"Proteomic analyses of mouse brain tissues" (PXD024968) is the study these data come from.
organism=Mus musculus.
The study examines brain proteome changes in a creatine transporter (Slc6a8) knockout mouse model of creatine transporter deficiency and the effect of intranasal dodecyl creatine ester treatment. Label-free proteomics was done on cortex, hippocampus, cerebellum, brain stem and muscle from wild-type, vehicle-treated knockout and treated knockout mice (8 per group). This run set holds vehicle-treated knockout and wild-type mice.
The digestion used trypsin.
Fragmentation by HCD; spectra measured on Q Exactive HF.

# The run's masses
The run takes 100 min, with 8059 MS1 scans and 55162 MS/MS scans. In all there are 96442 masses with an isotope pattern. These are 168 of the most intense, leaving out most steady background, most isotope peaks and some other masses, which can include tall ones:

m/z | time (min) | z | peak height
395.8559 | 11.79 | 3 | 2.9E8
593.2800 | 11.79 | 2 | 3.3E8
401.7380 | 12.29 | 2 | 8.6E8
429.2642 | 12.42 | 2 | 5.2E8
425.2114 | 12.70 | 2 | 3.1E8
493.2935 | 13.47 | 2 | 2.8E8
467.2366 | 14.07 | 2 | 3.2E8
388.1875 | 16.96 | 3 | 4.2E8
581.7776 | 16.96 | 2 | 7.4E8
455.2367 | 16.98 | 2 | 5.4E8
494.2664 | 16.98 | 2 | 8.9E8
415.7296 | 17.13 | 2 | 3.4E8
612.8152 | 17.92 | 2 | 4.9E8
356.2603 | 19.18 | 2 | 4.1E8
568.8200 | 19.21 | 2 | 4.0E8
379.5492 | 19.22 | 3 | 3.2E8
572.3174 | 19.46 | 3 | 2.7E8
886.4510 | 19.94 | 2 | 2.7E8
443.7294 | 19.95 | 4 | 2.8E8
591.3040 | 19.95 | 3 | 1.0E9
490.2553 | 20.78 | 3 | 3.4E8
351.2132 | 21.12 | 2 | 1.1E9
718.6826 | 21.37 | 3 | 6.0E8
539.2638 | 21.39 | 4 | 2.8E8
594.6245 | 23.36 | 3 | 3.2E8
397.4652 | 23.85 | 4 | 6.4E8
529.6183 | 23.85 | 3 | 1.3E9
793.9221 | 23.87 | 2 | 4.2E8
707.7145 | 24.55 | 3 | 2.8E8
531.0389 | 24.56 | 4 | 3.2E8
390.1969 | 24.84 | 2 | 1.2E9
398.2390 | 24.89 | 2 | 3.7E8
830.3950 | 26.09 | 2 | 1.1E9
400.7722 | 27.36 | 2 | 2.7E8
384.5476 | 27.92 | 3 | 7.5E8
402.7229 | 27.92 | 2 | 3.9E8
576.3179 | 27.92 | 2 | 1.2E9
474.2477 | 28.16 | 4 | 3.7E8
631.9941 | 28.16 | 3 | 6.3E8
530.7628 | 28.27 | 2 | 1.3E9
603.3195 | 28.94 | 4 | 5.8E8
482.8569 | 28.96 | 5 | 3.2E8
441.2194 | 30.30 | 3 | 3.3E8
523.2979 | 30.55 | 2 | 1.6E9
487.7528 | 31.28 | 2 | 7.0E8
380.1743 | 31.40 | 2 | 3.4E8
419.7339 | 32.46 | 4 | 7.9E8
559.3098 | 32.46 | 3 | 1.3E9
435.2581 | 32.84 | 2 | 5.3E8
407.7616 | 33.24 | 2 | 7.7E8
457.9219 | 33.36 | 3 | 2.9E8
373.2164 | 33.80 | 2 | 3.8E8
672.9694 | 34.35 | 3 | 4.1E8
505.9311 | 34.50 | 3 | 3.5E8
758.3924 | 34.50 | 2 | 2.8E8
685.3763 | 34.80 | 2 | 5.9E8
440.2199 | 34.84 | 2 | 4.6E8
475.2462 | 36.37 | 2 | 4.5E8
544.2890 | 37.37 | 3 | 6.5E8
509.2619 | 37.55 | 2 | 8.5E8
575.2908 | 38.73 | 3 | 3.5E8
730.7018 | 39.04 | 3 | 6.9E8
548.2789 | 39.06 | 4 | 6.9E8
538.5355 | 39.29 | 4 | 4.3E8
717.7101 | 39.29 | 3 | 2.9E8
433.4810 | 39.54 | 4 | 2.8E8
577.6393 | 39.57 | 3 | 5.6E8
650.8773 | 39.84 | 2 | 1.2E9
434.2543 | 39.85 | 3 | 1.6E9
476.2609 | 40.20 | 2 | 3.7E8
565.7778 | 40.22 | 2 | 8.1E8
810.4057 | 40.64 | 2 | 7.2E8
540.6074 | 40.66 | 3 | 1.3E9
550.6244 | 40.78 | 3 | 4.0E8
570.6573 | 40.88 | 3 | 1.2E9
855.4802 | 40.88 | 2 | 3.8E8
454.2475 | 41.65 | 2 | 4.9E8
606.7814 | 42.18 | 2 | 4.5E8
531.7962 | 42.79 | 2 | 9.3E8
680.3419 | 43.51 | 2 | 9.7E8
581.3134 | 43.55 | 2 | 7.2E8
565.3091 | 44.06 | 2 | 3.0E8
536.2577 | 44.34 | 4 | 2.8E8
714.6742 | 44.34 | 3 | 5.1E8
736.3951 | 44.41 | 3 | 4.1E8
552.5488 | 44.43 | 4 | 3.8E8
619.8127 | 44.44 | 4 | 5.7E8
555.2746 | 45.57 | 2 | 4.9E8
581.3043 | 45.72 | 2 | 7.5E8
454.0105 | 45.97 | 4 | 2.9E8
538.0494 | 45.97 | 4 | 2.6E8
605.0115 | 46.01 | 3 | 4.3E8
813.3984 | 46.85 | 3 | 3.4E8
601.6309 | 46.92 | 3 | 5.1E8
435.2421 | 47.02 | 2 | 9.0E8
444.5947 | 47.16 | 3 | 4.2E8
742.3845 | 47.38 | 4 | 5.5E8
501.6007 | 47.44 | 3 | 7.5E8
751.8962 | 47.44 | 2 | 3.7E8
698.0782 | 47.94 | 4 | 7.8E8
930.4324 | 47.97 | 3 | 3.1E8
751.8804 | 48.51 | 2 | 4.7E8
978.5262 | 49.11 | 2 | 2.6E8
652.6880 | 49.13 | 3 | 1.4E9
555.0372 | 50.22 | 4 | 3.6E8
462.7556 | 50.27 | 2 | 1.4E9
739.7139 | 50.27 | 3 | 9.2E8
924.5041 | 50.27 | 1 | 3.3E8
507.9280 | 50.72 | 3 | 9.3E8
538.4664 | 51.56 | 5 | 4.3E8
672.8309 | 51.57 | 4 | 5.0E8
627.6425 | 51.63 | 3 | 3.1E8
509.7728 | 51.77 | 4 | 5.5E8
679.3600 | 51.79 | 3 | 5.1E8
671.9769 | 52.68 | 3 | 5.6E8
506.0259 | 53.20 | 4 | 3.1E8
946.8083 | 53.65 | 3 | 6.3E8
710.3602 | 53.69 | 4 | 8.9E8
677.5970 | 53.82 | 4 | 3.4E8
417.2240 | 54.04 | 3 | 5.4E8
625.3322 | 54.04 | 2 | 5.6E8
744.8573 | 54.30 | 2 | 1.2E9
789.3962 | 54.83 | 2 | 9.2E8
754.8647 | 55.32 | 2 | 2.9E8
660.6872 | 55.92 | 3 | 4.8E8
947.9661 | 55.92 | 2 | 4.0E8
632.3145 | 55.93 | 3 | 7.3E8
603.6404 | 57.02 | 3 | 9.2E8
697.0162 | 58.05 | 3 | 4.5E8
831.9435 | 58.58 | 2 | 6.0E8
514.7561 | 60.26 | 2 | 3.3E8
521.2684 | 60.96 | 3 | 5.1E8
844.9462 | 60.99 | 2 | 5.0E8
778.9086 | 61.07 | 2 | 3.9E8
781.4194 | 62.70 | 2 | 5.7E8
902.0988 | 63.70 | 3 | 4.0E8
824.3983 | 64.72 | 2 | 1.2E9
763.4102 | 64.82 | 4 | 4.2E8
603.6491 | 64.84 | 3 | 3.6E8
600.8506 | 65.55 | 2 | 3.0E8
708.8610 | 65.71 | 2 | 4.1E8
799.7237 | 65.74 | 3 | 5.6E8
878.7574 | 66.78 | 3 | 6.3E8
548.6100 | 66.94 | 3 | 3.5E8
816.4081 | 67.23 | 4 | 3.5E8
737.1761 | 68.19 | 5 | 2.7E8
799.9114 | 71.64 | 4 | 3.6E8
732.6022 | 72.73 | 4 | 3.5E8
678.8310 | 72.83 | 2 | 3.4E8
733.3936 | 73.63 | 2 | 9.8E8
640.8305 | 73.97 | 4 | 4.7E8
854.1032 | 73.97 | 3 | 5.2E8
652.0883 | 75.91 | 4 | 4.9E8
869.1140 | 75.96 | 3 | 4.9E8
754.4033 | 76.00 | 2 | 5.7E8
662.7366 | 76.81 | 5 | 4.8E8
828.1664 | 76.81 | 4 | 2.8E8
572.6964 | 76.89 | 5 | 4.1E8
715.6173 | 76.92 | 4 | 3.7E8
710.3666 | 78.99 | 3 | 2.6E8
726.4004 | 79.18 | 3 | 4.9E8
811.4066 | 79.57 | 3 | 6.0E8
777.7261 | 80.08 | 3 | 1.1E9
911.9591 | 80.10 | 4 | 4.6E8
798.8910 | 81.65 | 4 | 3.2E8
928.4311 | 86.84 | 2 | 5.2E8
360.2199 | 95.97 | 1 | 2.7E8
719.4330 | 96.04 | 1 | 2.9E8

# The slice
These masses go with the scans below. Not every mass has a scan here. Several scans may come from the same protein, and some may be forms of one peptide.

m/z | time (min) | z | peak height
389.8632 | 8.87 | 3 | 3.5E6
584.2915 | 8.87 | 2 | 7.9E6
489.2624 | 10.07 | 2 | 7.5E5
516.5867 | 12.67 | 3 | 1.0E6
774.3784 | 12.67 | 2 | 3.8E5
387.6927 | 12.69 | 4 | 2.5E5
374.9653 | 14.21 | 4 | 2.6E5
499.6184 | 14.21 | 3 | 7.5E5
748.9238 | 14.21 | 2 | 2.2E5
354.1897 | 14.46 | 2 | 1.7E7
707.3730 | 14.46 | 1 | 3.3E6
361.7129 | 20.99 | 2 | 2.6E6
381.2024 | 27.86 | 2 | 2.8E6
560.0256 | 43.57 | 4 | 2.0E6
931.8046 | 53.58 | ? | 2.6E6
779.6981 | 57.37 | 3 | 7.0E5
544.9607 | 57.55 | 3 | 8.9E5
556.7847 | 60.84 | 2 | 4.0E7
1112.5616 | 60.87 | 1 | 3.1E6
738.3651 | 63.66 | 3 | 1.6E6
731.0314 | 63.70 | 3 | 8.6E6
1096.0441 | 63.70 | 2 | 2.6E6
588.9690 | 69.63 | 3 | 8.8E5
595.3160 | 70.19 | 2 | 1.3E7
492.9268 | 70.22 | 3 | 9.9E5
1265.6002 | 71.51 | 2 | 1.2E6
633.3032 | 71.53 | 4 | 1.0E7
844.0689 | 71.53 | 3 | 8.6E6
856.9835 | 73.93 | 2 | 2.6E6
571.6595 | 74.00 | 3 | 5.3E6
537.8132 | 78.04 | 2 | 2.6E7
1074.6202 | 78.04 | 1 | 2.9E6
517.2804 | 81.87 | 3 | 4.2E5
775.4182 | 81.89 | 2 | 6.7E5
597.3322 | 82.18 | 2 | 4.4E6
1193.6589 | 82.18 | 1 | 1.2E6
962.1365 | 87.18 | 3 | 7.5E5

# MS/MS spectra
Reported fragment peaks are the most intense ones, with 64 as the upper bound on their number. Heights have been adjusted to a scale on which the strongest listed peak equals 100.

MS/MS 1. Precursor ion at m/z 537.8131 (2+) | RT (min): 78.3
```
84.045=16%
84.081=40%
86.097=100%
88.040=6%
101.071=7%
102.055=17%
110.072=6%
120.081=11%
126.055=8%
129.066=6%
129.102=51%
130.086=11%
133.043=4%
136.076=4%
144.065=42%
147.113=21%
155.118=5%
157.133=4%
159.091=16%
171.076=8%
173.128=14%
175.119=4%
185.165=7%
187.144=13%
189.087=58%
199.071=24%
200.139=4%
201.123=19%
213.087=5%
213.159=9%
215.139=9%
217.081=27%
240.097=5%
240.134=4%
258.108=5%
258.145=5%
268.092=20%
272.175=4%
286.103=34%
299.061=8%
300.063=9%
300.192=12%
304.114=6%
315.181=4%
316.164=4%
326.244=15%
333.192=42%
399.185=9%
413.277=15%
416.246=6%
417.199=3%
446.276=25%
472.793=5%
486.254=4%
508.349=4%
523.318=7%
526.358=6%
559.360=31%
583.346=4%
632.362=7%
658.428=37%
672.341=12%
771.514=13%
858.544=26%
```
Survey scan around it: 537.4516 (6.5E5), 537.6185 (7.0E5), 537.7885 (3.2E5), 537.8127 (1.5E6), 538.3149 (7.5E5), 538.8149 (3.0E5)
Leading candidate: DTSLVILWK (0.99)
Peak annotations:
m/z 86.097: imm L/I
m/z 189.087: a2
m/z 129.102: y1-H2O
m/z 333.192: y2
m/z 84.081: imm K-NH3
m/z 658.428: y5
m/z 286.103: b3-H2O
m/z 559.360: y4
m/z 217.081: b2
m/z 858.544: y7
m/z 446.276: y3
m/z 199.071: b2-H2O
m/z 147.113: y1
m/z 201.123: internal SL
m/z 159.091: imm W
m/z 413.277: internal SLVI
m/z 326.244: internal LVI
m/z 173.128: internal SL-CO
m/z 771.514: y6
m/z 300.192: internal SLV
m/z 130.086: y1-NH3
m/z 213.159: internal LV
m/z 399.185: b4-H2O
m/z 185.165: internal LV-CO
m/z 304.114: b3
m/z 88.040: a1
m/z 316.164: y2-NH3
m/z 315.181: y2-H2O
m/z 417.199: b4

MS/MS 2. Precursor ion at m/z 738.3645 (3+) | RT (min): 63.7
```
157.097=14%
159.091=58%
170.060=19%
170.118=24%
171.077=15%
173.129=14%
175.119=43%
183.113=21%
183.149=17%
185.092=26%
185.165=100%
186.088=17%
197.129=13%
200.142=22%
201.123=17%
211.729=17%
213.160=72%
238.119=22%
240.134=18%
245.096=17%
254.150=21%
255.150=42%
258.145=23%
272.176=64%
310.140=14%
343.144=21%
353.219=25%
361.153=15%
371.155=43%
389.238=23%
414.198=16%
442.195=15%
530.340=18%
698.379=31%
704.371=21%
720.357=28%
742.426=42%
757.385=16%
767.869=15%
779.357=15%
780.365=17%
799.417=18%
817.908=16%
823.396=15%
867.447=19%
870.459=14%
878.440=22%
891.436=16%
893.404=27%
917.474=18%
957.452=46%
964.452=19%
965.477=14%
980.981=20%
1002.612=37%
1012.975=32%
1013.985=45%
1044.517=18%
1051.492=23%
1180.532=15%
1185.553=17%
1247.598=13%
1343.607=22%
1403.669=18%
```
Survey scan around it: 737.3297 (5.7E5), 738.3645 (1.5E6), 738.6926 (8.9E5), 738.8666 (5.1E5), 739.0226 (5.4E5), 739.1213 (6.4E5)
Leading candidate: WLKDDVLYETETPPDLEK with a sodium ion in place of a proton (+21.982 Da) (unlocalised) (0.90)
Peak annotations:
m/z 272.176: a2
m/z 159.091: imm W
m/z 957.452: y16++
m/z 1013.985: y17++
m/z 698.379: y6
m/z 893.404: y15++
m/z 1051.492: y9
m/z 389.238: y3
m/z 258.145: y2-H2O
m/z 1343.607: y11
m/z 799.417: y7
m/z 757.385: b6
m/z 1180.532: y10
m/z 310.140: internal PPD

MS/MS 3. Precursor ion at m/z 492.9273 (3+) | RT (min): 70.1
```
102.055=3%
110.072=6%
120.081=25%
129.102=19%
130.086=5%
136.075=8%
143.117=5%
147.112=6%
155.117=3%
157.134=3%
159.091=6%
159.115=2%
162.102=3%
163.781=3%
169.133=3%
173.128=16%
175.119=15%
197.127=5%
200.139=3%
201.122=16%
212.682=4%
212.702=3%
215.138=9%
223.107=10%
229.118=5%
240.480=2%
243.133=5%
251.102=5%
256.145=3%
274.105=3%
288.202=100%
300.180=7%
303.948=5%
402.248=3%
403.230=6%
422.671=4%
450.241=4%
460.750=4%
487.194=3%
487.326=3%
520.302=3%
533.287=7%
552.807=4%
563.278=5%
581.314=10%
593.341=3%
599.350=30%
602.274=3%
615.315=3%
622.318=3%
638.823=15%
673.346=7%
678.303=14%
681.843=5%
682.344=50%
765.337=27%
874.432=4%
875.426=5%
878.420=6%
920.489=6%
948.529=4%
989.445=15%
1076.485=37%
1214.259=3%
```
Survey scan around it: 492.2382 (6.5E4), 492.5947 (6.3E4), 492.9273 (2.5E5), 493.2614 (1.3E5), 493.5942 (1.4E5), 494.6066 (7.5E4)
Leading candidate: ISDAVAALDPVDLR and a sodium ion in place of a proton (+21.982 Da), position not fixed by the fragments (0.90)
Peak annotations:
m/z 288.202: y2
m/z 682.344: y13++
m/z 599.350: y5
m/z 201.122: b2
m/z 173.128: a2
m/z 638.823: y12++
m/z 175.119: y1
m/z 581.314: y11++
m/z 223.107: internal LD(+21.98)-CO
m/z 673.346: y13-H2O++
m/z 300.180: y5++
m/z 403.230: y3
m/z 878.420: b9
m/z 920.489: y8
m/z 251.102: internal LD(+21.98)
m/z 197.127: internal PV
m/z 229.118: internal DL
m/z 460.750: y8++
m/z 169.133: internal PV-CO
m/z 274.105: internal SDA

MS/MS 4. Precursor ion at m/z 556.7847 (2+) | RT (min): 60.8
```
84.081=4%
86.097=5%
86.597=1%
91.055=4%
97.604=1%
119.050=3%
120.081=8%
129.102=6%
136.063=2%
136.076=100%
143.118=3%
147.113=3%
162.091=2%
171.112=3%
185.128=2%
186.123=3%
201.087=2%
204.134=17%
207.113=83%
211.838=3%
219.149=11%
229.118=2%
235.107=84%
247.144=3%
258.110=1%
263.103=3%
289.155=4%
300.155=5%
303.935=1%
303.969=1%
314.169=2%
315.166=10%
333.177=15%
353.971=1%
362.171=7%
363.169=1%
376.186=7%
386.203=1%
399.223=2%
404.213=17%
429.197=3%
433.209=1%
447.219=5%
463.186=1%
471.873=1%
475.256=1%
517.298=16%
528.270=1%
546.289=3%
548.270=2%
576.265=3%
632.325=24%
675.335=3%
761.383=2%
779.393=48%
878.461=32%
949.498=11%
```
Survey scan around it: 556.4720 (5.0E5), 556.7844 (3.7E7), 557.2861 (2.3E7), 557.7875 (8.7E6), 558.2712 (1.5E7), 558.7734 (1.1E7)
Leading candidate: YAVFDLAEGK (0.99)
Peak annotations:
m/z 136.076: imm Y
m/z 235.107: b2
m/z 207.113: a2
m/z 779.393: y7
m/z 878.461: y8
m/z 632.325: y6
m/z 404.213: y4
m/z 204.134: y2
m/z 517.298: y5
m/z 333.177: y3
m/z 219.149: internal VF-CO
m/z 949.498: y9
m/z 315.166: y3-H2O
m/z 120.081: imm F
m/z 362.171: internal VFD
m/z 376.186: internal FDL
m/z 129.102: y1-H2O
m/z 86.097: imm L/I
m/z 300.155: internal DLA
m/z 84.081: imm K-NH3
m/z 171.112: internal AV
m/z 263.103: internal FD
m/z 247.144: internal VF
m/z 143.118: internal AV-CO
m/z 429.197: internal DLAE
m/z 186.123: y2-H2O
m/z 147.113: y1
m/z 229.118: internal DL
m/z 201.087: internal AE
m/z 314.169: internal LAE
m/z 185.128: internal LA
m/z 761.383: y7-H2O
m/z 548.270: precursor-NH3++
m/z 433.209: internal AVFD
m/z 258.110: internal AEG
m/z 475.256: y9++
m/z 386.203: y4-H2O

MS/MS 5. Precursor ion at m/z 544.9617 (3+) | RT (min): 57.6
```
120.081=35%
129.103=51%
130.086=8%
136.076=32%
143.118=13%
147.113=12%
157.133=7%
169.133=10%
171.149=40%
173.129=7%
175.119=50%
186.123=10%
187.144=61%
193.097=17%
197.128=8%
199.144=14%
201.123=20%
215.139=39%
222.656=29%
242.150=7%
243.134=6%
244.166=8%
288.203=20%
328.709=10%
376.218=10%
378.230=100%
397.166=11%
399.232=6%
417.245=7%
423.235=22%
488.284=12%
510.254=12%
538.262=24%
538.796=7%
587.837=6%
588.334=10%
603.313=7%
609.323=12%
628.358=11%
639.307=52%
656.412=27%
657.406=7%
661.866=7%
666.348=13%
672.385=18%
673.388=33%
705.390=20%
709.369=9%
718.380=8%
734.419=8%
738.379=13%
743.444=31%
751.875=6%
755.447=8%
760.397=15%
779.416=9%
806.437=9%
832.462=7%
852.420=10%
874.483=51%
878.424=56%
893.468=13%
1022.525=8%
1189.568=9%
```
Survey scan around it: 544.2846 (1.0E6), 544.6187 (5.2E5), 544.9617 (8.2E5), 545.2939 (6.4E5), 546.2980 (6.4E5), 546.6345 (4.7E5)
Leading candidate: ISDAVAALDPVDLRR with a sodium ion in place of a proton (+21.982 Da) (unlocalised) (0.30)
Peak annotations:
m/z 378.230: y6++
m/z 878.424: b9
m/z 175.119: y1
m/z 222.656: y3++
m/z 201.123: b2
m/z 760.397: y14++
m/z 1189.568: b12
m/z 755.447: y6
m/z 242.150: internal AVA
m/z 173.129: a2
m/z 538.796: y9++

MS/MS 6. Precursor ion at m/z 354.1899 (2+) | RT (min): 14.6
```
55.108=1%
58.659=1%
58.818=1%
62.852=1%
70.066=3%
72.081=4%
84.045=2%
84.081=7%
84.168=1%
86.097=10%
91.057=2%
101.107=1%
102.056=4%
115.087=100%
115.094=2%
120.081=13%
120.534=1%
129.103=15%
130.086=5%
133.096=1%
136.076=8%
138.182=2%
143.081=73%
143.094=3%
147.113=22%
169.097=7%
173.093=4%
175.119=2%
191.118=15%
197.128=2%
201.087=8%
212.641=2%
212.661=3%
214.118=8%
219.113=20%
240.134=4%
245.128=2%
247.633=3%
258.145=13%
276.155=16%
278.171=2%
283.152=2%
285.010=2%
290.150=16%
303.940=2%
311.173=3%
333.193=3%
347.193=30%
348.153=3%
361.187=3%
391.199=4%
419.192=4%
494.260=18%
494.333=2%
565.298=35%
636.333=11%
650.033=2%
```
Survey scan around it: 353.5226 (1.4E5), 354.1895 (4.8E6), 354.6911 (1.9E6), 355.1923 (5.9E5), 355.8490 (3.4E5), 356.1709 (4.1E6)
Leading candidate: AAAFAEK (0.99)
Peak annotations:
m/z 115.087: a2
m/z 143.081: b2
m/z 565.298: y5
m/z 347.193: y3
m/z 147.113: y1
m/z 219.113: internal AF
m/z 494.260: y4
m/z 276.155: y2
m/z 290.150: internal AAF
m/z 129.103: y1-H2O
m/z 191.118: internal AF-CO
m/z 258.145: y2-H2O
m/z 120.081: imm F
m/z 636.333: y6
m/z 214.118: b3
m/z 201.087: internal AE
m/z 84.081: imm K-NH3
m/z 130.086: y1-NH3
m/z 419.192: internal AFAE
m/z 173.093: internal AE-CO
m/z 102.056: imm E
m/z 247.633: y4++
m/z 361.187: b4
m/z 348.153: internal FAE
m/z 333.193: a4
m/z 84.045: imm E-H2O
m/z 283.152: y5++
m/z 101.107: imm K

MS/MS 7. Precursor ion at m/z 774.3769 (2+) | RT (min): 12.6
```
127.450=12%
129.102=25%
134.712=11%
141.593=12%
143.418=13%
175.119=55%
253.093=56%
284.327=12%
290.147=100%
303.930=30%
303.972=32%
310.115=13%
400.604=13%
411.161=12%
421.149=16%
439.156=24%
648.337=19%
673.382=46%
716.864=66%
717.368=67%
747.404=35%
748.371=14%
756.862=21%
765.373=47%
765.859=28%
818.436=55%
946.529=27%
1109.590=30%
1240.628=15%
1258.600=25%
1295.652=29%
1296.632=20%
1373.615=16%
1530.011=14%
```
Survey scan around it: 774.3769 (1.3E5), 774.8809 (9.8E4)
Leading candidate: DHGEYKATLKDDR (0.99)
Peak annotations:
m/z 290.147: y2
m/z 717.368: y12++ iso1
m/z 716.864: y12++
m/z 253.093: b2
m/z 175.119: y1
m/z 818.436: y7
m/z 765.373: precursor-H2O++
m/z 747.404: y6
m/z 1109.590: y9
m/z 1295.652: y11
m/z 765.859: precursor-NH3++
m/z 946.529: y8
m/z 1258.600: b11
m/z 439.156: b4
m/z 648.337: y11++
m/z 1373.615: b12
m/z 421.149: b4-H2O
m/z 310.115: b3
m/z 411.161: a4

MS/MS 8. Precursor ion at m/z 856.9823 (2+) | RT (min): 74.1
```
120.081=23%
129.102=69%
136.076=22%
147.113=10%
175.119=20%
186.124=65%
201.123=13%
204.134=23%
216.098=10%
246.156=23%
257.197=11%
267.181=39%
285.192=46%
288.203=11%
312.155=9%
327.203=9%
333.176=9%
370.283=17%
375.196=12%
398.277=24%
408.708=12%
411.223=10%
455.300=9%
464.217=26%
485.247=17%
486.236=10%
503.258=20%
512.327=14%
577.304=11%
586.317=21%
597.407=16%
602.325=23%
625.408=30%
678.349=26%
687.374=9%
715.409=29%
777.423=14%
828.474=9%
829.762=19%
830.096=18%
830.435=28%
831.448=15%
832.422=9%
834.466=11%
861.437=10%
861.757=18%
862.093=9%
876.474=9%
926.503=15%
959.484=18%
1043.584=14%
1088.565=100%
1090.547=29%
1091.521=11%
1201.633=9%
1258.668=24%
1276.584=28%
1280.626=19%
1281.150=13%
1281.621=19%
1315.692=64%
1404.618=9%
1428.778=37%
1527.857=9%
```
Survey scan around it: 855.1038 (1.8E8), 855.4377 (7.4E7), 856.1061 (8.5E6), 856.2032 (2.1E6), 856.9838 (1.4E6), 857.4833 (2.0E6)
Leading candidate: GKVIGGLPDVVTIMEGK (0.99)
Peak annotations:
m/z 1088.565: y10
m/z 129.102: y1-H2O
m/z 186.124: b2
m/z 1315.692: y13
m/z 285.192: b3
m/z 267.181: b3-H2O
m/z 1428.778: y14
m/z 625.408: b7
m/z 464.217: y4
m/z 678.349: y6
m/z 398.277: b4
m/z 1258.668: y12
m/z 204.134: y2
m/z 370.283: a4
m/z 597.407: a7
m/z 512.327: b6
m/z 777.423: y7
m/z 201.123: internal VT
m/z 577.304: y5
m/z 257.197: a3
m/z 411.223: internal PDVV
m/z 147.113: y1
m/z 455.300: b5
m/z 327.203: internal VIGG
m/z 876.474: y8
m/z 1527.857: y15
m/z 333.176: y3
m/z 828.474: y16++
m/z 312.155: internal PDV
m/z 1201.633: y11

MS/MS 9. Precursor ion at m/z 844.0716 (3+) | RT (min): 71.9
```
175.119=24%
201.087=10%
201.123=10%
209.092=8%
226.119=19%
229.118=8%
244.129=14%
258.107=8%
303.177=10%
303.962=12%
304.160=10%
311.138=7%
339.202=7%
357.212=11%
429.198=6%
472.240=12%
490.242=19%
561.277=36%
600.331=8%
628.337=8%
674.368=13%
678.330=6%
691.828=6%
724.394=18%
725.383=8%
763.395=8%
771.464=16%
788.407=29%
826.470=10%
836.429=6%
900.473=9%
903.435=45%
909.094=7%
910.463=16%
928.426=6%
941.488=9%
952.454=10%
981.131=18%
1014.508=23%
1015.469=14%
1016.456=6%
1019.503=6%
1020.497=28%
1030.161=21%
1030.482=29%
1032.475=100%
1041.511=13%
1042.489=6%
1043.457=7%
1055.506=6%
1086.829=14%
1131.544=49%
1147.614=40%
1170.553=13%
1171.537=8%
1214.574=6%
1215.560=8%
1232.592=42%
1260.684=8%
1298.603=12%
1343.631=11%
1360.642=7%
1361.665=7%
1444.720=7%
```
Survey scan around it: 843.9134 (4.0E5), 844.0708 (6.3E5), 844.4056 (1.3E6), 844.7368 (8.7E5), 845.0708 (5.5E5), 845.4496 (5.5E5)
Leading candidate: DKLDKYFMEQTVEDNLAWER (0.99)
Peak annotations:
m/z 1032.475: y8
m/z 1131.544: y9
m/z 903.435: y7
m/z 1232.592: y10
m/z 561.277: y4
m/z 788.407: y6
m/z 175.119: y1
m/z 226.119: b2-H2O
m/z 490.242: y3
m/z 910.463: b7
m/z 244.129: b2
m/z 674.368: y5
m/z 1041.511: b8
m/z 1170.553: b9
m/z 1298.603: b10
m/z 472.240: b4
m/z 357.212: b3
m/z 1343.631: y11-NH3
m/z 304.160: y2
m/z 201.123: internal TV
m/z 763.395: b6
m/z 1215.560: y10-NH3
m/z 229.118: internal LD
m/z 600.331: b5
m/z 258.107: internal EQ
m/z 1360.642: y11
m/z 311.138: internal YF
m/z 339.202: b3-H2O
m/z 691.828: b11-NH3++
m/z 1214.574: y10-H2O

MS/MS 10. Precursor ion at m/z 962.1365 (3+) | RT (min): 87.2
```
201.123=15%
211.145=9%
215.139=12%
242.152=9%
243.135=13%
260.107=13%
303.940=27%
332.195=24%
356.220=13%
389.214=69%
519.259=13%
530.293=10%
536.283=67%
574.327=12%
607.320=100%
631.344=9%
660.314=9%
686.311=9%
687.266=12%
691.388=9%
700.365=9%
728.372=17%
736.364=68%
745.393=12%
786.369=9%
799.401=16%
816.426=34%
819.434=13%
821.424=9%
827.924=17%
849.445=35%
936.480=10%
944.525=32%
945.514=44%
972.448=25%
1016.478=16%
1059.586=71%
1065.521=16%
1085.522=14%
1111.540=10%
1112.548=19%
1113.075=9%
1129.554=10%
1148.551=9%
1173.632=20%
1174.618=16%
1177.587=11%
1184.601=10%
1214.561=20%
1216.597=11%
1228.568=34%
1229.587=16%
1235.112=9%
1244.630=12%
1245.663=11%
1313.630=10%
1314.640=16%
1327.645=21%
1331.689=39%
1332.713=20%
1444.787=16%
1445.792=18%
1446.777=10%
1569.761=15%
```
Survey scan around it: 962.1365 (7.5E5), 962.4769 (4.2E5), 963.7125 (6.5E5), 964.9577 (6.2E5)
Leading candidate: DDRGQDVSVLEVGGKVYEDMILAMSR via the M+2 peak (0.90)
Peak annotations:
m/z 1228.568: y10
m/z 972.448: b9
m/z 1327.645: y11
m/z 1214.561: b11
m/z 827.924: b16++
m/z 728.372: y12++
m/z 1065.521: y9
m/z 1314.640: b12 iso1
m/z 1569.761: y14
m/z 1085.522: b10
m/z 687.266: b6
m/z 1313.630: b12
m/z 936.480: y8
m/z 821.424: y7

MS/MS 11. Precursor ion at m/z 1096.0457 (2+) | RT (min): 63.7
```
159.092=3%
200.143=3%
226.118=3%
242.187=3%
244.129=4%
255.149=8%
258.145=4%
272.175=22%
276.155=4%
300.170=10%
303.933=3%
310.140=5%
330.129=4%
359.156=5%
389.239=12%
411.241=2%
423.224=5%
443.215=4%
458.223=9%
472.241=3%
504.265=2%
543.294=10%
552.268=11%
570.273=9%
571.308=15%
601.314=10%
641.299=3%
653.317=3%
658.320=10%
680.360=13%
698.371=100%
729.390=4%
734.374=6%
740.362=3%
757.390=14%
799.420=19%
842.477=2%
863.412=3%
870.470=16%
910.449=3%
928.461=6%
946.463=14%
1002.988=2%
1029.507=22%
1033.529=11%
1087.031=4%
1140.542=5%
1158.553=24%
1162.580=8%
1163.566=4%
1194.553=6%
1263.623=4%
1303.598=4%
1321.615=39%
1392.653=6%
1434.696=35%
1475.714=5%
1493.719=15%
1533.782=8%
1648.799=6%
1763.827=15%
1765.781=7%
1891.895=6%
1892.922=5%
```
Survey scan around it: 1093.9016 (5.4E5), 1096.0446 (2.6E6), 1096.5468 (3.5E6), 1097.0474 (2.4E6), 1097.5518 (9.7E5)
Against scan 2, this peptide measures about 21.99 Da lighter. Recurring here: that scan's b6, y3, y6 and y7. Shifted by that mass, divided by the ion's charge: that scan's y9 to 1029.507, y10 to 1158.553, y11 to 1321.615, y16++ to 946.463, y17++ to 1002.988.
Leading candidate: WLKDDVLYETETPPDLEK (0.99)
Peak annotations:
m/z 698.371: y6
m/z 1321.615: y11
m/z 1434.696: y12
m/z 1158.553: y10
m/z 1029.507: y9
m/z 272.175: a2
m/z 799.420: y7
m/z 870.470: b7
m/z 1493.719: b12
m/z 1763.827: y15
m/z 946.463: y16++
m/z 757.390: b6
m/z 680.360: y6-H2O
m/z 389.239: y3
m/z 552.268: internal PPDLE
m/z 1033.529: b8
m/z 601.314: y5
m/z 300.170: b2
m/z 543.294: b4
m/z 658.320: b5
m/z 458.223: internal KDDV
m/z 1533.782: y13
m/z 1162.580: b9
m/z 1648.799: y14
m/z 1891.895: y16
m/z 928.461: y8
m/z 1392.653: b11
m/z 1475.714: b12-H2O
m/z 310.140: internal PPD
m/z 359.156: internal KDD
m/z 423.224: internal PPDL
m/z 1140.542: y10-H2O
m/z 258.145: y2-H2O
m/z 244.129: internal KD
m/z 1087.031: precursor-H2O++
m/z 443.215: internal DDVL
m/z 330.129: internal DDV
m/z 729.390: a6
m/z 1303.598: y11-H2O
m/z 276.155: y2
m/z 1263.623: b10
m/z 159.092: imm W
m/z 910.449: y8-H2O
m/z 641.299: b5-NH3
m/z 472.241: internal LKDD
m/z 740.362: b6-NH3
m/z 242.187: internal LK
m/z 504.265: y4
m/z 1002.988: y17++
m/z 842.477: a7
m/z 411.241: b3-NH3

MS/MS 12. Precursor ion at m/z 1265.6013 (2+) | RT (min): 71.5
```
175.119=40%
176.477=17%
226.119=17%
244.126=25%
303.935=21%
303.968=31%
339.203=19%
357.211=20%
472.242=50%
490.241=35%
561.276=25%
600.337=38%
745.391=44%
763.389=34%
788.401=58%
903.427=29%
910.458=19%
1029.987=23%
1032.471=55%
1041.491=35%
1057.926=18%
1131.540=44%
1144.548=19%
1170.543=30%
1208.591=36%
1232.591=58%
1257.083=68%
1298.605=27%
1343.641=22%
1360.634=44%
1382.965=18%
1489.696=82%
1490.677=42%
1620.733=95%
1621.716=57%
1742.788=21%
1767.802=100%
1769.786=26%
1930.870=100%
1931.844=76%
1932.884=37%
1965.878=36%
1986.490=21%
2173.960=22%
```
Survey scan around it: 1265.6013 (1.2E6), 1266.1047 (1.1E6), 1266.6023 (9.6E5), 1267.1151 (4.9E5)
The same neutral mass as scan 9, in a different charge state and at about the same time. The peaks in common include that scan's y3, y4, y6, y7, y8, y9, y10 and y11.
Leading candidate: DKLDKYFMEQTVEDNLAWER (0.99)
Peak annotations:
m/z 1930.870: y15
m/z 1767.802: y14
m/z 1620.733: y13
m/z 1489.696: y12
m/z 1257.083: precursor-NH3++
m/z 788.401: y6
m/z 1232.591: y10
m/z 1032.471: y8
m/z 472.242: b4
m/z 745.391: b6-H2O
m/z 1360.634: y11
m/z 1131.540: y9
m/z 175.119: y1
m/z 600.337: b5
m/z 1041.491: b8
m/z 490.241: y3
m/z 763.389: b6
m/z 1170.543: b9
m/z 903.427: y7
m/z 1298.605: b10
m/z 244.126: b2
m/z 561.276: y4
m/z 1029.987: y16++
m/z 2173.960: y17
m/z 1343.641: y11-NH3
m/z 1742.788: b14
m/z 357.211: b3
m/z 910.458: b7
m/z 339.203: b3-H2O
m/z 226.119: b2-H2O

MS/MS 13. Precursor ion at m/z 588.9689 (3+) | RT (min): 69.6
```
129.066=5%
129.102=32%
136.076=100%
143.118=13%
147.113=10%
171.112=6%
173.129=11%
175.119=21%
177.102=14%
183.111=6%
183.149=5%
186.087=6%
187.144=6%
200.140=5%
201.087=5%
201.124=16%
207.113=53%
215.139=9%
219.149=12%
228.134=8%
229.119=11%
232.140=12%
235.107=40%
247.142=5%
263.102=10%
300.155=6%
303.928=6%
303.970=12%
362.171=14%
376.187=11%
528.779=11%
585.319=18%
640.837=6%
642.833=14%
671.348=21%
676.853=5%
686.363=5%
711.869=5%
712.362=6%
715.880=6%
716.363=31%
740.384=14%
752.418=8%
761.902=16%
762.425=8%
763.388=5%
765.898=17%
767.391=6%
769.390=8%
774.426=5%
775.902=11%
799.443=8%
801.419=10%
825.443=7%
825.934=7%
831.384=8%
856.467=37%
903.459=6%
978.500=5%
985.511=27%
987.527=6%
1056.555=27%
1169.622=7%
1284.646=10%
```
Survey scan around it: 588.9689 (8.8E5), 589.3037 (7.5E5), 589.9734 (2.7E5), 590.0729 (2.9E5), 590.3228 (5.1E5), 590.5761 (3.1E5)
Against scan 4, the neutral mass is about 652.33 Da heavier. Recurring here: scan 4's b2. Shifted by that mass: scan 4's y1 to 799.443 (y6 here), y2 to 856.467 (y7 here), y3 to 985.511 (y8 here), y4 to 1056.555 (y9 here), y5 to 1169.622 (y10 here).
Leading candidate: YAVFDLAEGKSYVFR (0.99)
Peak annotations:
m/z 136.076: imm Y
m/z 207.113: a2
m/z 235.107: b2
m/z 856.467: y7
m/z 716.363: y12++
m/z 985.511: y8
m/z 1056.555: y9
m/z 671.348: y5
m/z 175.119: y1
m/z 585.319: y10++
m/z 765.898: y13++
m/z 201.124: internal DL-CO
m/z 362.171: internal VFD
m/z 642.833: y11++
m/z 143.118: internal AV-CO
m/z 219.149: internal VF-CO
m/z 229.119: internal DL
m/z 376.187: internal FDL
m/z 528.779: y9++
m/z 1284.646: y11
m/z 263.102: internal FD
m/z 801.419: y14++
m/z 799.443: y6
m/z 1169.622: y10
m/z 171.112: internal AV
m/z 300.155: internal DLA
m/z 247.142: internal VF
m/z 201.087: internal AE

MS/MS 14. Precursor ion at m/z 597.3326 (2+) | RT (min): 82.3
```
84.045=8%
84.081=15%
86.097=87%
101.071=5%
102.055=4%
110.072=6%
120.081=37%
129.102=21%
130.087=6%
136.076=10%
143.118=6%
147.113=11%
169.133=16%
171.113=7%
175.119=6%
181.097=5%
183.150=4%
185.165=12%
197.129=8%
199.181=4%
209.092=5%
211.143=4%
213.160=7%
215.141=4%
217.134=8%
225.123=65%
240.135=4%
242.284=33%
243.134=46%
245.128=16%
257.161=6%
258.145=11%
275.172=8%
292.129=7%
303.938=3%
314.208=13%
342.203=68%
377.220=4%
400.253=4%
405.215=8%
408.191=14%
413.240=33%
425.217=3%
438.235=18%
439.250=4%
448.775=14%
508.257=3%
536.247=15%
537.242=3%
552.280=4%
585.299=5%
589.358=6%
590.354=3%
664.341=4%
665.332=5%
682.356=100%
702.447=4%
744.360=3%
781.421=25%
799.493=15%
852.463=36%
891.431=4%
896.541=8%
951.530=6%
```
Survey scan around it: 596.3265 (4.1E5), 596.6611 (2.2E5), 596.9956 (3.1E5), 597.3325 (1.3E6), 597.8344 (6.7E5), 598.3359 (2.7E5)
Leading candidate: (+42.01)-SLVAVPFYQK (0.99)
Peak annotations:
m/z 682.356: y5
m/z 86.097: imm L/I
m/z 342.203: b3
m/z 225.123: b2-H2O
m/z 243.134: b2
m/z 120.081: imm F
m/z 852.463: y7
m/z 413.240: b4
m/z 781.421: y6
m/z 129.102: y1-H2O
m/z 438.235: y3
m/z 245.128: internal PF
m/z 169.133: internal VP-CO
m/z 84.081: imm K-NH3
m/z 536.247: internal PFYQ
m/z 408.191: internal PFY
m/z 314.208: a3
m/z 185.165: internal LV-CO
m/z 147.113: y1
m/z 258.145: y2-NH3
m/z 136.076: imm Y
m/z 275.172: y2
m/z 197.129: internal VP
m/z 217.134: internal PF-CO
m/z 84.045: imm Q-NH3
m/z 171.113: internal VA
m/z 292.129: internal YQ
m/z 213.160: internal LV
m/z 130.087: y1-NH3
m/z 951.530: y8
m/z 143.118: internal VA-CO
m/z 257.161: y2-H2O
m/z 665.332: y5-NH3
m/z 585.299: y4
m/z 101.071: imm Q
m/z 102.055: a1
m/z 215.141: a2

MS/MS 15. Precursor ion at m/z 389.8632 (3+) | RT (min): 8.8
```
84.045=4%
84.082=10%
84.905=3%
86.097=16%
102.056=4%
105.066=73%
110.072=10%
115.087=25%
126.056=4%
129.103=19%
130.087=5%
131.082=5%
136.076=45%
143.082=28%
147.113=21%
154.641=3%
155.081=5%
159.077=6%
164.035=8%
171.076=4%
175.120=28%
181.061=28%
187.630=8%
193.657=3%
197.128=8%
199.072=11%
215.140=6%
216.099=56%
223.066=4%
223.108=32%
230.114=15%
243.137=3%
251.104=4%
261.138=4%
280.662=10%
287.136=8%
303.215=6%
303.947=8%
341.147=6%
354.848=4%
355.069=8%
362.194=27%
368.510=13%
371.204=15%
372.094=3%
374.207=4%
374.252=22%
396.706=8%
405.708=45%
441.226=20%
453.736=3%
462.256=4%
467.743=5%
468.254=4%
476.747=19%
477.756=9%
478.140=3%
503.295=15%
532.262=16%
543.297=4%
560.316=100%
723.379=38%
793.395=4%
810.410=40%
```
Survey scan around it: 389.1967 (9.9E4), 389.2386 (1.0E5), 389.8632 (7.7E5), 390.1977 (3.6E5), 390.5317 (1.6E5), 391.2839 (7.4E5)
Leading candidate: SQAASYGEAKR (0.99)
Peak annotations:
m/z 560.316: y5
m/z 216.099: b2
m/z 405.708: y7++
m/z 136.076: imm Y
m/z 810.410: y7
m/z 723.379: y6
m/z 223.108: internal SY-CO
m/z 143.082: internal AA
m/z 175.120: y1
m/z 362.194: y6++
m/z 115.087: internal AA-CO
m/z 374.252: y3
m/z 441.226: y8++
m/z 476.747: y9++
m/z 532.262: y10-NH3++
m/z 230.114: internal AAS
m/z 503.295: y4
m/z 199.072: b2-NH3
m/z 280.662: y5++
m/z 84.082: imm K-NH3
m/z 287.136: b3
m/z 396.706: y7-H2O++
m/z 187.630: y3++
m/z 159.077: internal AS
m/z 303.215: y2
m/z 341.147: b4-NH3
m/z 467.743: y9-H2O++
m/z 131.082: internal AS-CO
m/z 251.104: internal SY
m/z 102.056: imm E
m/z 84.045: imm E-H2O

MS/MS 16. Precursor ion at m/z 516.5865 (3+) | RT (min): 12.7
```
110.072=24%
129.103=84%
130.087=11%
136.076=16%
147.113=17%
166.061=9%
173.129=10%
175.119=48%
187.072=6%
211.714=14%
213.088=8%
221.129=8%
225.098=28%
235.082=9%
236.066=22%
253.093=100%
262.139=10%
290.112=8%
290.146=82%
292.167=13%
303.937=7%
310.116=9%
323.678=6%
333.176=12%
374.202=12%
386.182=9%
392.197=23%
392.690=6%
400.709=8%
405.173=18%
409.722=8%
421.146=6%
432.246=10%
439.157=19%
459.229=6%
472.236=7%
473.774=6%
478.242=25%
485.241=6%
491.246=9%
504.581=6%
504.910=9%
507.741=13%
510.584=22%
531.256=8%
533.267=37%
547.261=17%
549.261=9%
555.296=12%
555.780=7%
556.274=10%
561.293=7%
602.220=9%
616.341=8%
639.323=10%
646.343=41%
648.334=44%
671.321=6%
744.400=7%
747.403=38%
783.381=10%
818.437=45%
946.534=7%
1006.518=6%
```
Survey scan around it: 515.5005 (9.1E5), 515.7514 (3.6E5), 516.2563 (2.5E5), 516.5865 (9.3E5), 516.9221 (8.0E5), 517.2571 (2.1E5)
Same neutral mass as scan 7, in a different charge state and at about the same time. Shared peaks include scan 7's b3, b4, y1, y2, y6, y7, y8 and y11++.
Leading candidate: DHGEYKATLKDDR (0.99)
Peak annotations:
m/z 253.093: b2
m/z 290.146: y2
m/z 175.119: y1
m/z 818.437: y7
m/z 648.334: y11++
m/z 646.343: y5
m/z 747.403: y6
m/z 533.267: y4
m/z 225.098: a2
m/z 478.242: y12+++
m/z 110.072: imm H
m/z 510.584: precursor-H2O+++
m/z 439.157: b4
m/z 405.173: y3
m/z 136.076: imm Y
m/z 292.167: internal YK
m/z 555.296: y9++
m/z 374.202: y6++
m/z 639.323: y11-H2O++
m/z 602.220: b5
m/z 310.116: b3
m/z 235.082: b2-H2O
m/z 409.722: y7++
m/z 946.534: y8
m/z 473.774: y8++
m/z 421.146: b4-H2O
m/z 323.678: y5++
m/z 187.072: internal GE

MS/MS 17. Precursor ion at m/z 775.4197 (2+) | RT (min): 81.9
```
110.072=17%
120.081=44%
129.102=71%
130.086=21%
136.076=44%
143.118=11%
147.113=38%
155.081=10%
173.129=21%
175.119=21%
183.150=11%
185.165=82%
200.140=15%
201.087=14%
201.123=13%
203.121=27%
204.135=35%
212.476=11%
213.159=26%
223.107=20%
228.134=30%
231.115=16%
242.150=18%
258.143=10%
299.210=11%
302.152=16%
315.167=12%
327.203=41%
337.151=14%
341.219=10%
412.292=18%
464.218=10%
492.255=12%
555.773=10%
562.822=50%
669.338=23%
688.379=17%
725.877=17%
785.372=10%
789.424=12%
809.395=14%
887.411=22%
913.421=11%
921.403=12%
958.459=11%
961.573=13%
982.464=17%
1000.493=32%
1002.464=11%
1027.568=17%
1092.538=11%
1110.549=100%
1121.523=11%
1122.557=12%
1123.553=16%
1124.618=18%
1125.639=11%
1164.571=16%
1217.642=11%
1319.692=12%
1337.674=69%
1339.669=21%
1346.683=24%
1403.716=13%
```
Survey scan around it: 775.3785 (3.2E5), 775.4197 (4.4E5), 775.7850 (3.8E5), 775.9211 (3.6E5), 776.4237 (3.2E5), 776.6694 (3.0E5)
Compared with scan 8, this peptide measures about 163.13 Da lighter. The peaks in common include scan 8's y1, y2 and y4.
Leading candidate: VIGGLPDVVTIMEGK and a sodium ion in place of a proton (+21.982 Da), position not fixed by the fragments (0.90)
Peak annotations:
m/z 1110.549: y10
m/z 185.165: a2
m/z 129.102: y1-H2O
m/z 1337.674: y13
m/z 327.203: b4
m/z 147.113: y1
m/z 204.135: y2
m/z 228.134: internal IGG
m/z 213.159: b2
m/z 1346.683: b13
m/z 669.338: y13++
m/z 130.086: y1-NH3
m/z 725.877: y14++
m/z 1403.716: b14
m/z 315.167: y3-H2O
m/z 1217.642: b12
m/z 299.210: a4
m/z 1092.538: y10-H2O
m/z 464.218: y4
m/z 555.773: y10++
m/z 341.219: internal IGGL

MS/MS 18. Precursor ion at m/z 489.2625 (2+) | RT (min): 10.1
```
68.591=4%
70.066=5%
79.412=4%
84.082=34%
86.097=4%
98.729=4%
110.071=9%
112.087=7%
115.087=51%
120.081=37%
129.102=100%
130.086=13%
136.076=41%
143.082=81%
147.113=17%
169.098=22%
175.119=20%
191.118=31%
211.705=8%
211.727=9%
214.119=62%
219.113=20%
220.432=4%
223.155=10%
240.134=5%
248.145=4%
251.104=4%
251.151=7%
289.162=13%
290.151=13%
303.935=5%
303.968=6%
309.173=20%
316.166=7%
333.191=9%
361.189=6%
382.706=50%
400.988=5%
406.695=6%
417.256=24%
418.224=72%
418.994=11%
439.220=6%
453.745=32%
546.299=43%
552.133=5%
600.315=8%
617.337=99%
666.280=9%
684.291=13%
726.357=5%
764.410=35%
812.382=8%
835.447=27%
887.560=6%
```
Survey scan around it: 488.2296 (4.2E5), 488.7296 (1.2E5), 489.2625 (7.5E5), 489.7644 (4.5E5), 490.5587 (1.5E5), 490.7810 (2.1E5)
Against scan 6, the neutral mass is about 270.15 Da heavier. Recurring here: that scan's b2, b3 and b4. Moved by the same mass, divided by the ion's charge: scan 6's y1 to 417.256 (y3 here), y2 to 546.299 (y4 here), y3 to 617.337 (y5 here), y4 to 764.410 (y6 here), y4++ to 382.706 (y6++ here).
Leading candidate: AAAFAEKNR (0.99)
Peak annotations:
m/z 617.337: y5
m/z 143.082: b2
m/z 418.224: y7++
m/z 214.119: b3
m/z 115.087: a2
m/z 382.706: y6++
m/z 546.299: y4
m/z 120.081: imm F
m/z 764.410: y6
m/z 84.082: imm K-NH3
m/z 453.745: y8++
m/z 191.118: internal AF-CO
m/z 835.447: y7
m/z 417.256: y3
m/z 309.173: y5++
m/z 175.119: y1
m/z 219.113: internal AF
m/z 289.162: y2
m/z 290.151: internal AAF
m/z 333.191: a4
m/z 600.315: y5-NH3
m/z 112.087: imm R-NH3
m/z 361.189: b4

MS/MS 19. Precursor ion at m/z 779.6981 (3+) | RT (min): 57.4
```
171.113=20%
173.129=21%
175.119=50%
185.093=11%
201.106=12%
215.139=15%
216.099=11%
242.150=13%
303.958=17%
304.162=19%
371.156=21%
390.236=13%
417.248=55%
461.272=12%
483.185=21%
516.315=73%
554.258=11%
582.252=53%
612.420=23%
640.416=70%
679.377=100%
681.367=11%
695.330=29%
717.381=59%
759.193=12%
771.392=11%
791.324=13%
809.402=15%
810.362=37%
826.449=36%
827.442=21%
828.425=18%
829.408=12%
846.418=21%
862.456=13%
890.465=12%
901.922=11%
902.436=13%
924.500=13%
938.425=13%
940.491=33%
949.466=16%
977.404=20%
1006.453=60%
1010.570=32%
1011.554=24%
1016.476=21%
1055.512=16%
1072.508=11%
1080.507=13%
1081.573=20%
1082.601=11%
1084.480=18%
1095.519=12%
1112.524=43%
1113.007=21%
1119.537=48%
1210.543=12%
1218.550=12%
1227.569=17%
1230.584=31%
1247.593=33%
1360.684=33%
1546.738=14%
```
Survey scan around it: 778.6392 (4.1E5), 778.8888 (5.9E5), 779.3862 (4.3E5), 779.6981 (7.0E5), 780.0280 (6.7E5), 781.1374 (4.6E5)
Leading candidate: IGGSEEM(+15.99)AWLQIC(+57.02)EPTEKDK (0.99)
Peak annotations:
m/z 1006.453: y8
m/z 717.381: y6
m/z 1119.537: y9
m/z 1360.684: y11
m/z 1247.593: y10
m/z 846.418: y7
m/z 977.404: b9
m/z 171.113: b2
m/z 809.402: y13++
m/z 791.324: b8
m/z 390.236: y3
m/z 1218.550: b11

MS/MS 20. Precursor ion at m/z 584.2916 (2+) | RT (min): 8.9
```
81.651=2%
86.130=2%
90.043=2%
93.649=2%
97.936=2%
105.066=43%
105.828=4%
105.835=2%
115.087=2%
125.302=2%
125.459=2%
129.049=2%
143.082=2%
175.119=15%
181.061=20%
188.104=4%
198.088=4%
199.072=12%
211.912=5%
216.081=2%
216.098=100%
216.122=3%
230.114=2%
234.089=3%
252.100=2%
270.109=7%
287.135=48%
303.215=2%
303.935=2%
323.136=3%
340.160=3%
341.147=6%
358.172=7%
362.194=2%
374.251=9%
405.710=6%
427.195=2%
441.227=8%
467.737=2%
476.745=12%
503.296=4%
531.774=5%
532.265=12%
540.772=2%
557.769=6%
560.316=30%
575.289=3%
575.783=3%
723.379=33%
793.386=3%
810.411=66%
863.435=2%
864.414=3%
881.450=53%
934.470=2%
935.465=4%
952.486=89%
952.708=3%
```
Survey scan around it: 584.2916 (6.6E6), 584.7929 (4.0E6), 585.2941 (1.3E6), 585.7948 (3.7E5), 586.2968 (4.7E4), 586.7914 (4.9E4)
The same neutral mass as scan 15, at another charge and at about the same time. Recurring here: that scan's y4, y5, y6, y6++, y7, y7++, y8++ and y9++.
Leading candidate: SQAASYGEAKR (0.99)
Peak annotations:
m/z 216.098: b2
m/z 952.486: y9
m/z 810.411: y7
m/z 881.450: y8
m/z 287.135: b3
m/z 723.379: y6
m/z 560.316: y5
m/z 175.119: y1
m/z 532.265: y10-NH3++
m/z 476.745: y9++
m/z 199.072: b2-NH3
m/z 374.251: y3
m/z 441.227: y8++
m/z 270.109: b3-NH3
m/z 358.172: b4
m/z 341.147: b4-NH3
m/z 405.710: y7++
m/z 531.774: y10-H2O++
m/z 935.465: y9-NH3
m/z 503.296: y4
m/z 188.104: a2
m/z 198.088: b2-H2O
m/z 340.160: b4-H2O
m/z 575.289: precursor-H2O++
m/z 864.414: y8-NH3
m/z 575.783: precursor-NH3++
m/z 793.386: y7-NH3
m/z 230.114: internal AAS
m/z 303.215: y2
m/z 863.435: y8-H2O
m/z 362.194: y6++
m/z 934.470: y9-H2O
m/z 143.082: internal AA
m/z 540.772: y10++
m/z 467.737: y9-H2O++
m/z 427.195: b5-H2O
m/z 115.087: internal AA-CO

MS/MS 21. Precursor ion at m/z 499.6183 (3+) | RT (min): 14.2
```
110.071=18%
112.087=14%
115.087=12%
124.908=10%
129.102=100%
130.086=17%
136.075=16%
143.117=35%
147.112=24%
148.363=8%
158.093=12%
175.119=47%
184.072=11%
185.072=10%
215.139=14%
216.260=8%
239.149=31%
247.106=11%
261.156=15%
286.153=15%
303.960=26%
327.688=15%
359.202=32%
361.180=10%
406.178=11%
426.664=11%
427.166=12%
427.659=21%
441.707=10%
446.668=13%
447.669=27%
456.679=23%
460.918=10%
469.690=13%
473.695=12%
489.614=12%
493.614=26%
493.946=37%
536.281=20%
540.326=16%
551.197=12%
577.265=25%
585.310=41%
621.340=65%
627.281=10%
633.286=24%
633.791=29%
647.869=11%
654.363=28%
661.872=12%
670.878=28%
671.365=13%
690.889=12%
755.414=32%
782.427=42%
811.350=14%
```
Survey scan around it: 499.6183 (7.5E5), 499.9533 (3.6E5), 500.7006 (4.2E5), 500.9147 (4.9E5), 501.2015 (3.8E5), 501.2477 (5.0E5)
Leading candidate: VRAVNNAGISRPSR (0.99)
Peak annotations:
m/z 621.340: y12++
m/z 175.119: y1
m/z 782.427: b8
m/z 585.310: y5-NH3
m/z 493.946: precursor-NH3+++
m/z 755.414: y7-NH3
m/z 359.202: y3
m/z 239.149: b2-NH3
m/z 654.363: b6
m/z 493.614: precursor-H2O+++
m/z 536.281: y10++
m/z 540.326: b5
m/z 327.688: b6++
m/z 112.087: imm R-NH3
m/z 661.872: b13++
m/z 158.093: y1-NH3

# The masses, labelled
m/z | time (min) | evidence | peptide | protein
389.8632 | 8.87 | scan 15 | SQAASYGEAKR | Myom2
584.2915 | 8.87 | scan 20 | SQAASYGEAKR | Myom2
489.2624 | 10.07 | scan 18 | AAAFAEKNR | Myom2
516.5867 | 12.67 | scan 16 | DHGEYKATLKDDR | Myom2
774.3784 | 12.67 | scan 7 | DHGEYKATLKDDR | Myom2
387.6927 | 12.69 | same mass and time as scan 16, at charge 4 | DHGEYKATLKDDR | Myom2
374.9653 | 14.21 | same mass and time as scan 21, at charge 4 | VRAVNNAGISRPSR | Myom2
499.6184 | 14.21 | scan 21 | VRAVNNAGISRPSR | Myom2
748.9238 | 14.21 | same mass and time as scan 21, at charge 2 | VRAVNNAGISRPSR | Myom2
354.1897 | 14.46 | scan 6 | AAAFAEK | Myom2
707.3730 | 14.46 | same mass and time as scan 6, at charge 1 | AAAFAEK | Myom2
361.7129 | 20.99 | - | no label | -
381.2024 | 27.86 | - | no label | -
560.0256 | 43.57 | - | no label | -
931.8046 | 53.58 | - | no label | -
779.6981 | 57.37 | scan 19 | IGGSEEM(+15.99)AWLQIC(+57.02)EPTEKDK | Myom2
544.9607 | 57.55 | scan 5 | ISDAVAALDPVDLRR with a sodium ion in place of a proton (+21.982 Da); the site is not settled (only a guess) | Myom2, if the peptide is right
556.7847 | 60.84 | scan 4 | YAVFDLAEGK | Myom2
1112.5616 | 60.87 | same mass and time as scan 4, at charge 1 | YAVFDLAEGK | Myom2
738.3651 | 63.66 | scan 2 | WLKDDVLYETETPPDLEK, carrying a sodium ion in place of a proton (+21.982 Da) at an undetermined site | Myom2
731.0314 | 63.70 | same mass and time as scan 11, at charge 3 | WLKDDVLYETETPPDLEK | Myom2
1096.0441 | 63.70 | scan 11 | WLKDDVLYETETPPDLEK | Myom2
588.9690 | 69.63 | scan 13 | YAVFDLAEGKSYVFR | Myom2
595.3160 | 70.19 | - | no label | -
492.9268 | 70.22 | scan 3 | ISDAVAALDPVDLR, carrying a sodium ion in place of a proton (+21.982 Da) at an undetermined site | Myom2
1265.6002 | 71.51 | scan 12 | DKLDKYFMEQTVEDNLAWER | Myom2
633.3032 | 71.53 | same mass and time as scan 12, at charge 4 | DKLDKYFMEQTVEDNLAWER | Myom2
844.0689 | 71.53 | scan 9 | DKLDKYFMEQTVEDNLAWER | Myom2
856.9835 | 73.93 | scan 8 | GKVIGGLPDVVTIMEGK | Myom2
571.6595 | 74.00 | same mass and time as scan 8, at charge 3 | GKVIGGLPDVVTIMEGK | Myom2
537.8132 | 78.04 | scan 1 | DTSLVILWK | Myom2
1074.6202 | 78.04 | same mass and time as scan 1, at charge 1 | DTSLVILWK | Myom2
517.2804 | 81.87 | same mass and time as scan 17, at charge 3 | VIGGLPDVVTIMEGK and a sodium ion in place of a proton (+21.982 Da), position not fixed by the fragments | Myom2
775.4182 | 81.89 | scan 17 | VIGGLPDVVTIMEGK + a sodium ion in place of a proton (+21.982 Da) (site open) | Myom2
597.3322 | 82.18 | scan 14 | (+42.01)-SLVAVPFYQK | Myom2
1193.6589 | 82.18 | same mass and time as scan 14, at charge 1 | (+42.01)-SLVAVPFYQK | Myom2
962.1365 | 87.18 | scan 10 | DDRGQDVSVLEVGGKVYEDMILAMSR via the M+2 peak | Myom2

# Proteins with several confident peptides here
- Scans 1, 2, 3, 4, 6, 7, 8, 9, 10, 11, 12, 13, 14, 15, 16, 17, 18, 19, 20 and 21: 16 peptides of Myomesin 2 (Myom2, Q14BI5). These scans cover residues 2-11, 91-101, 124-143, 457-484, 570-584, 826-834, 1163-1180, 1194-1229, 1279-1298 and 1335-1360 of its 1463 residues. Scan 5 may belong here too.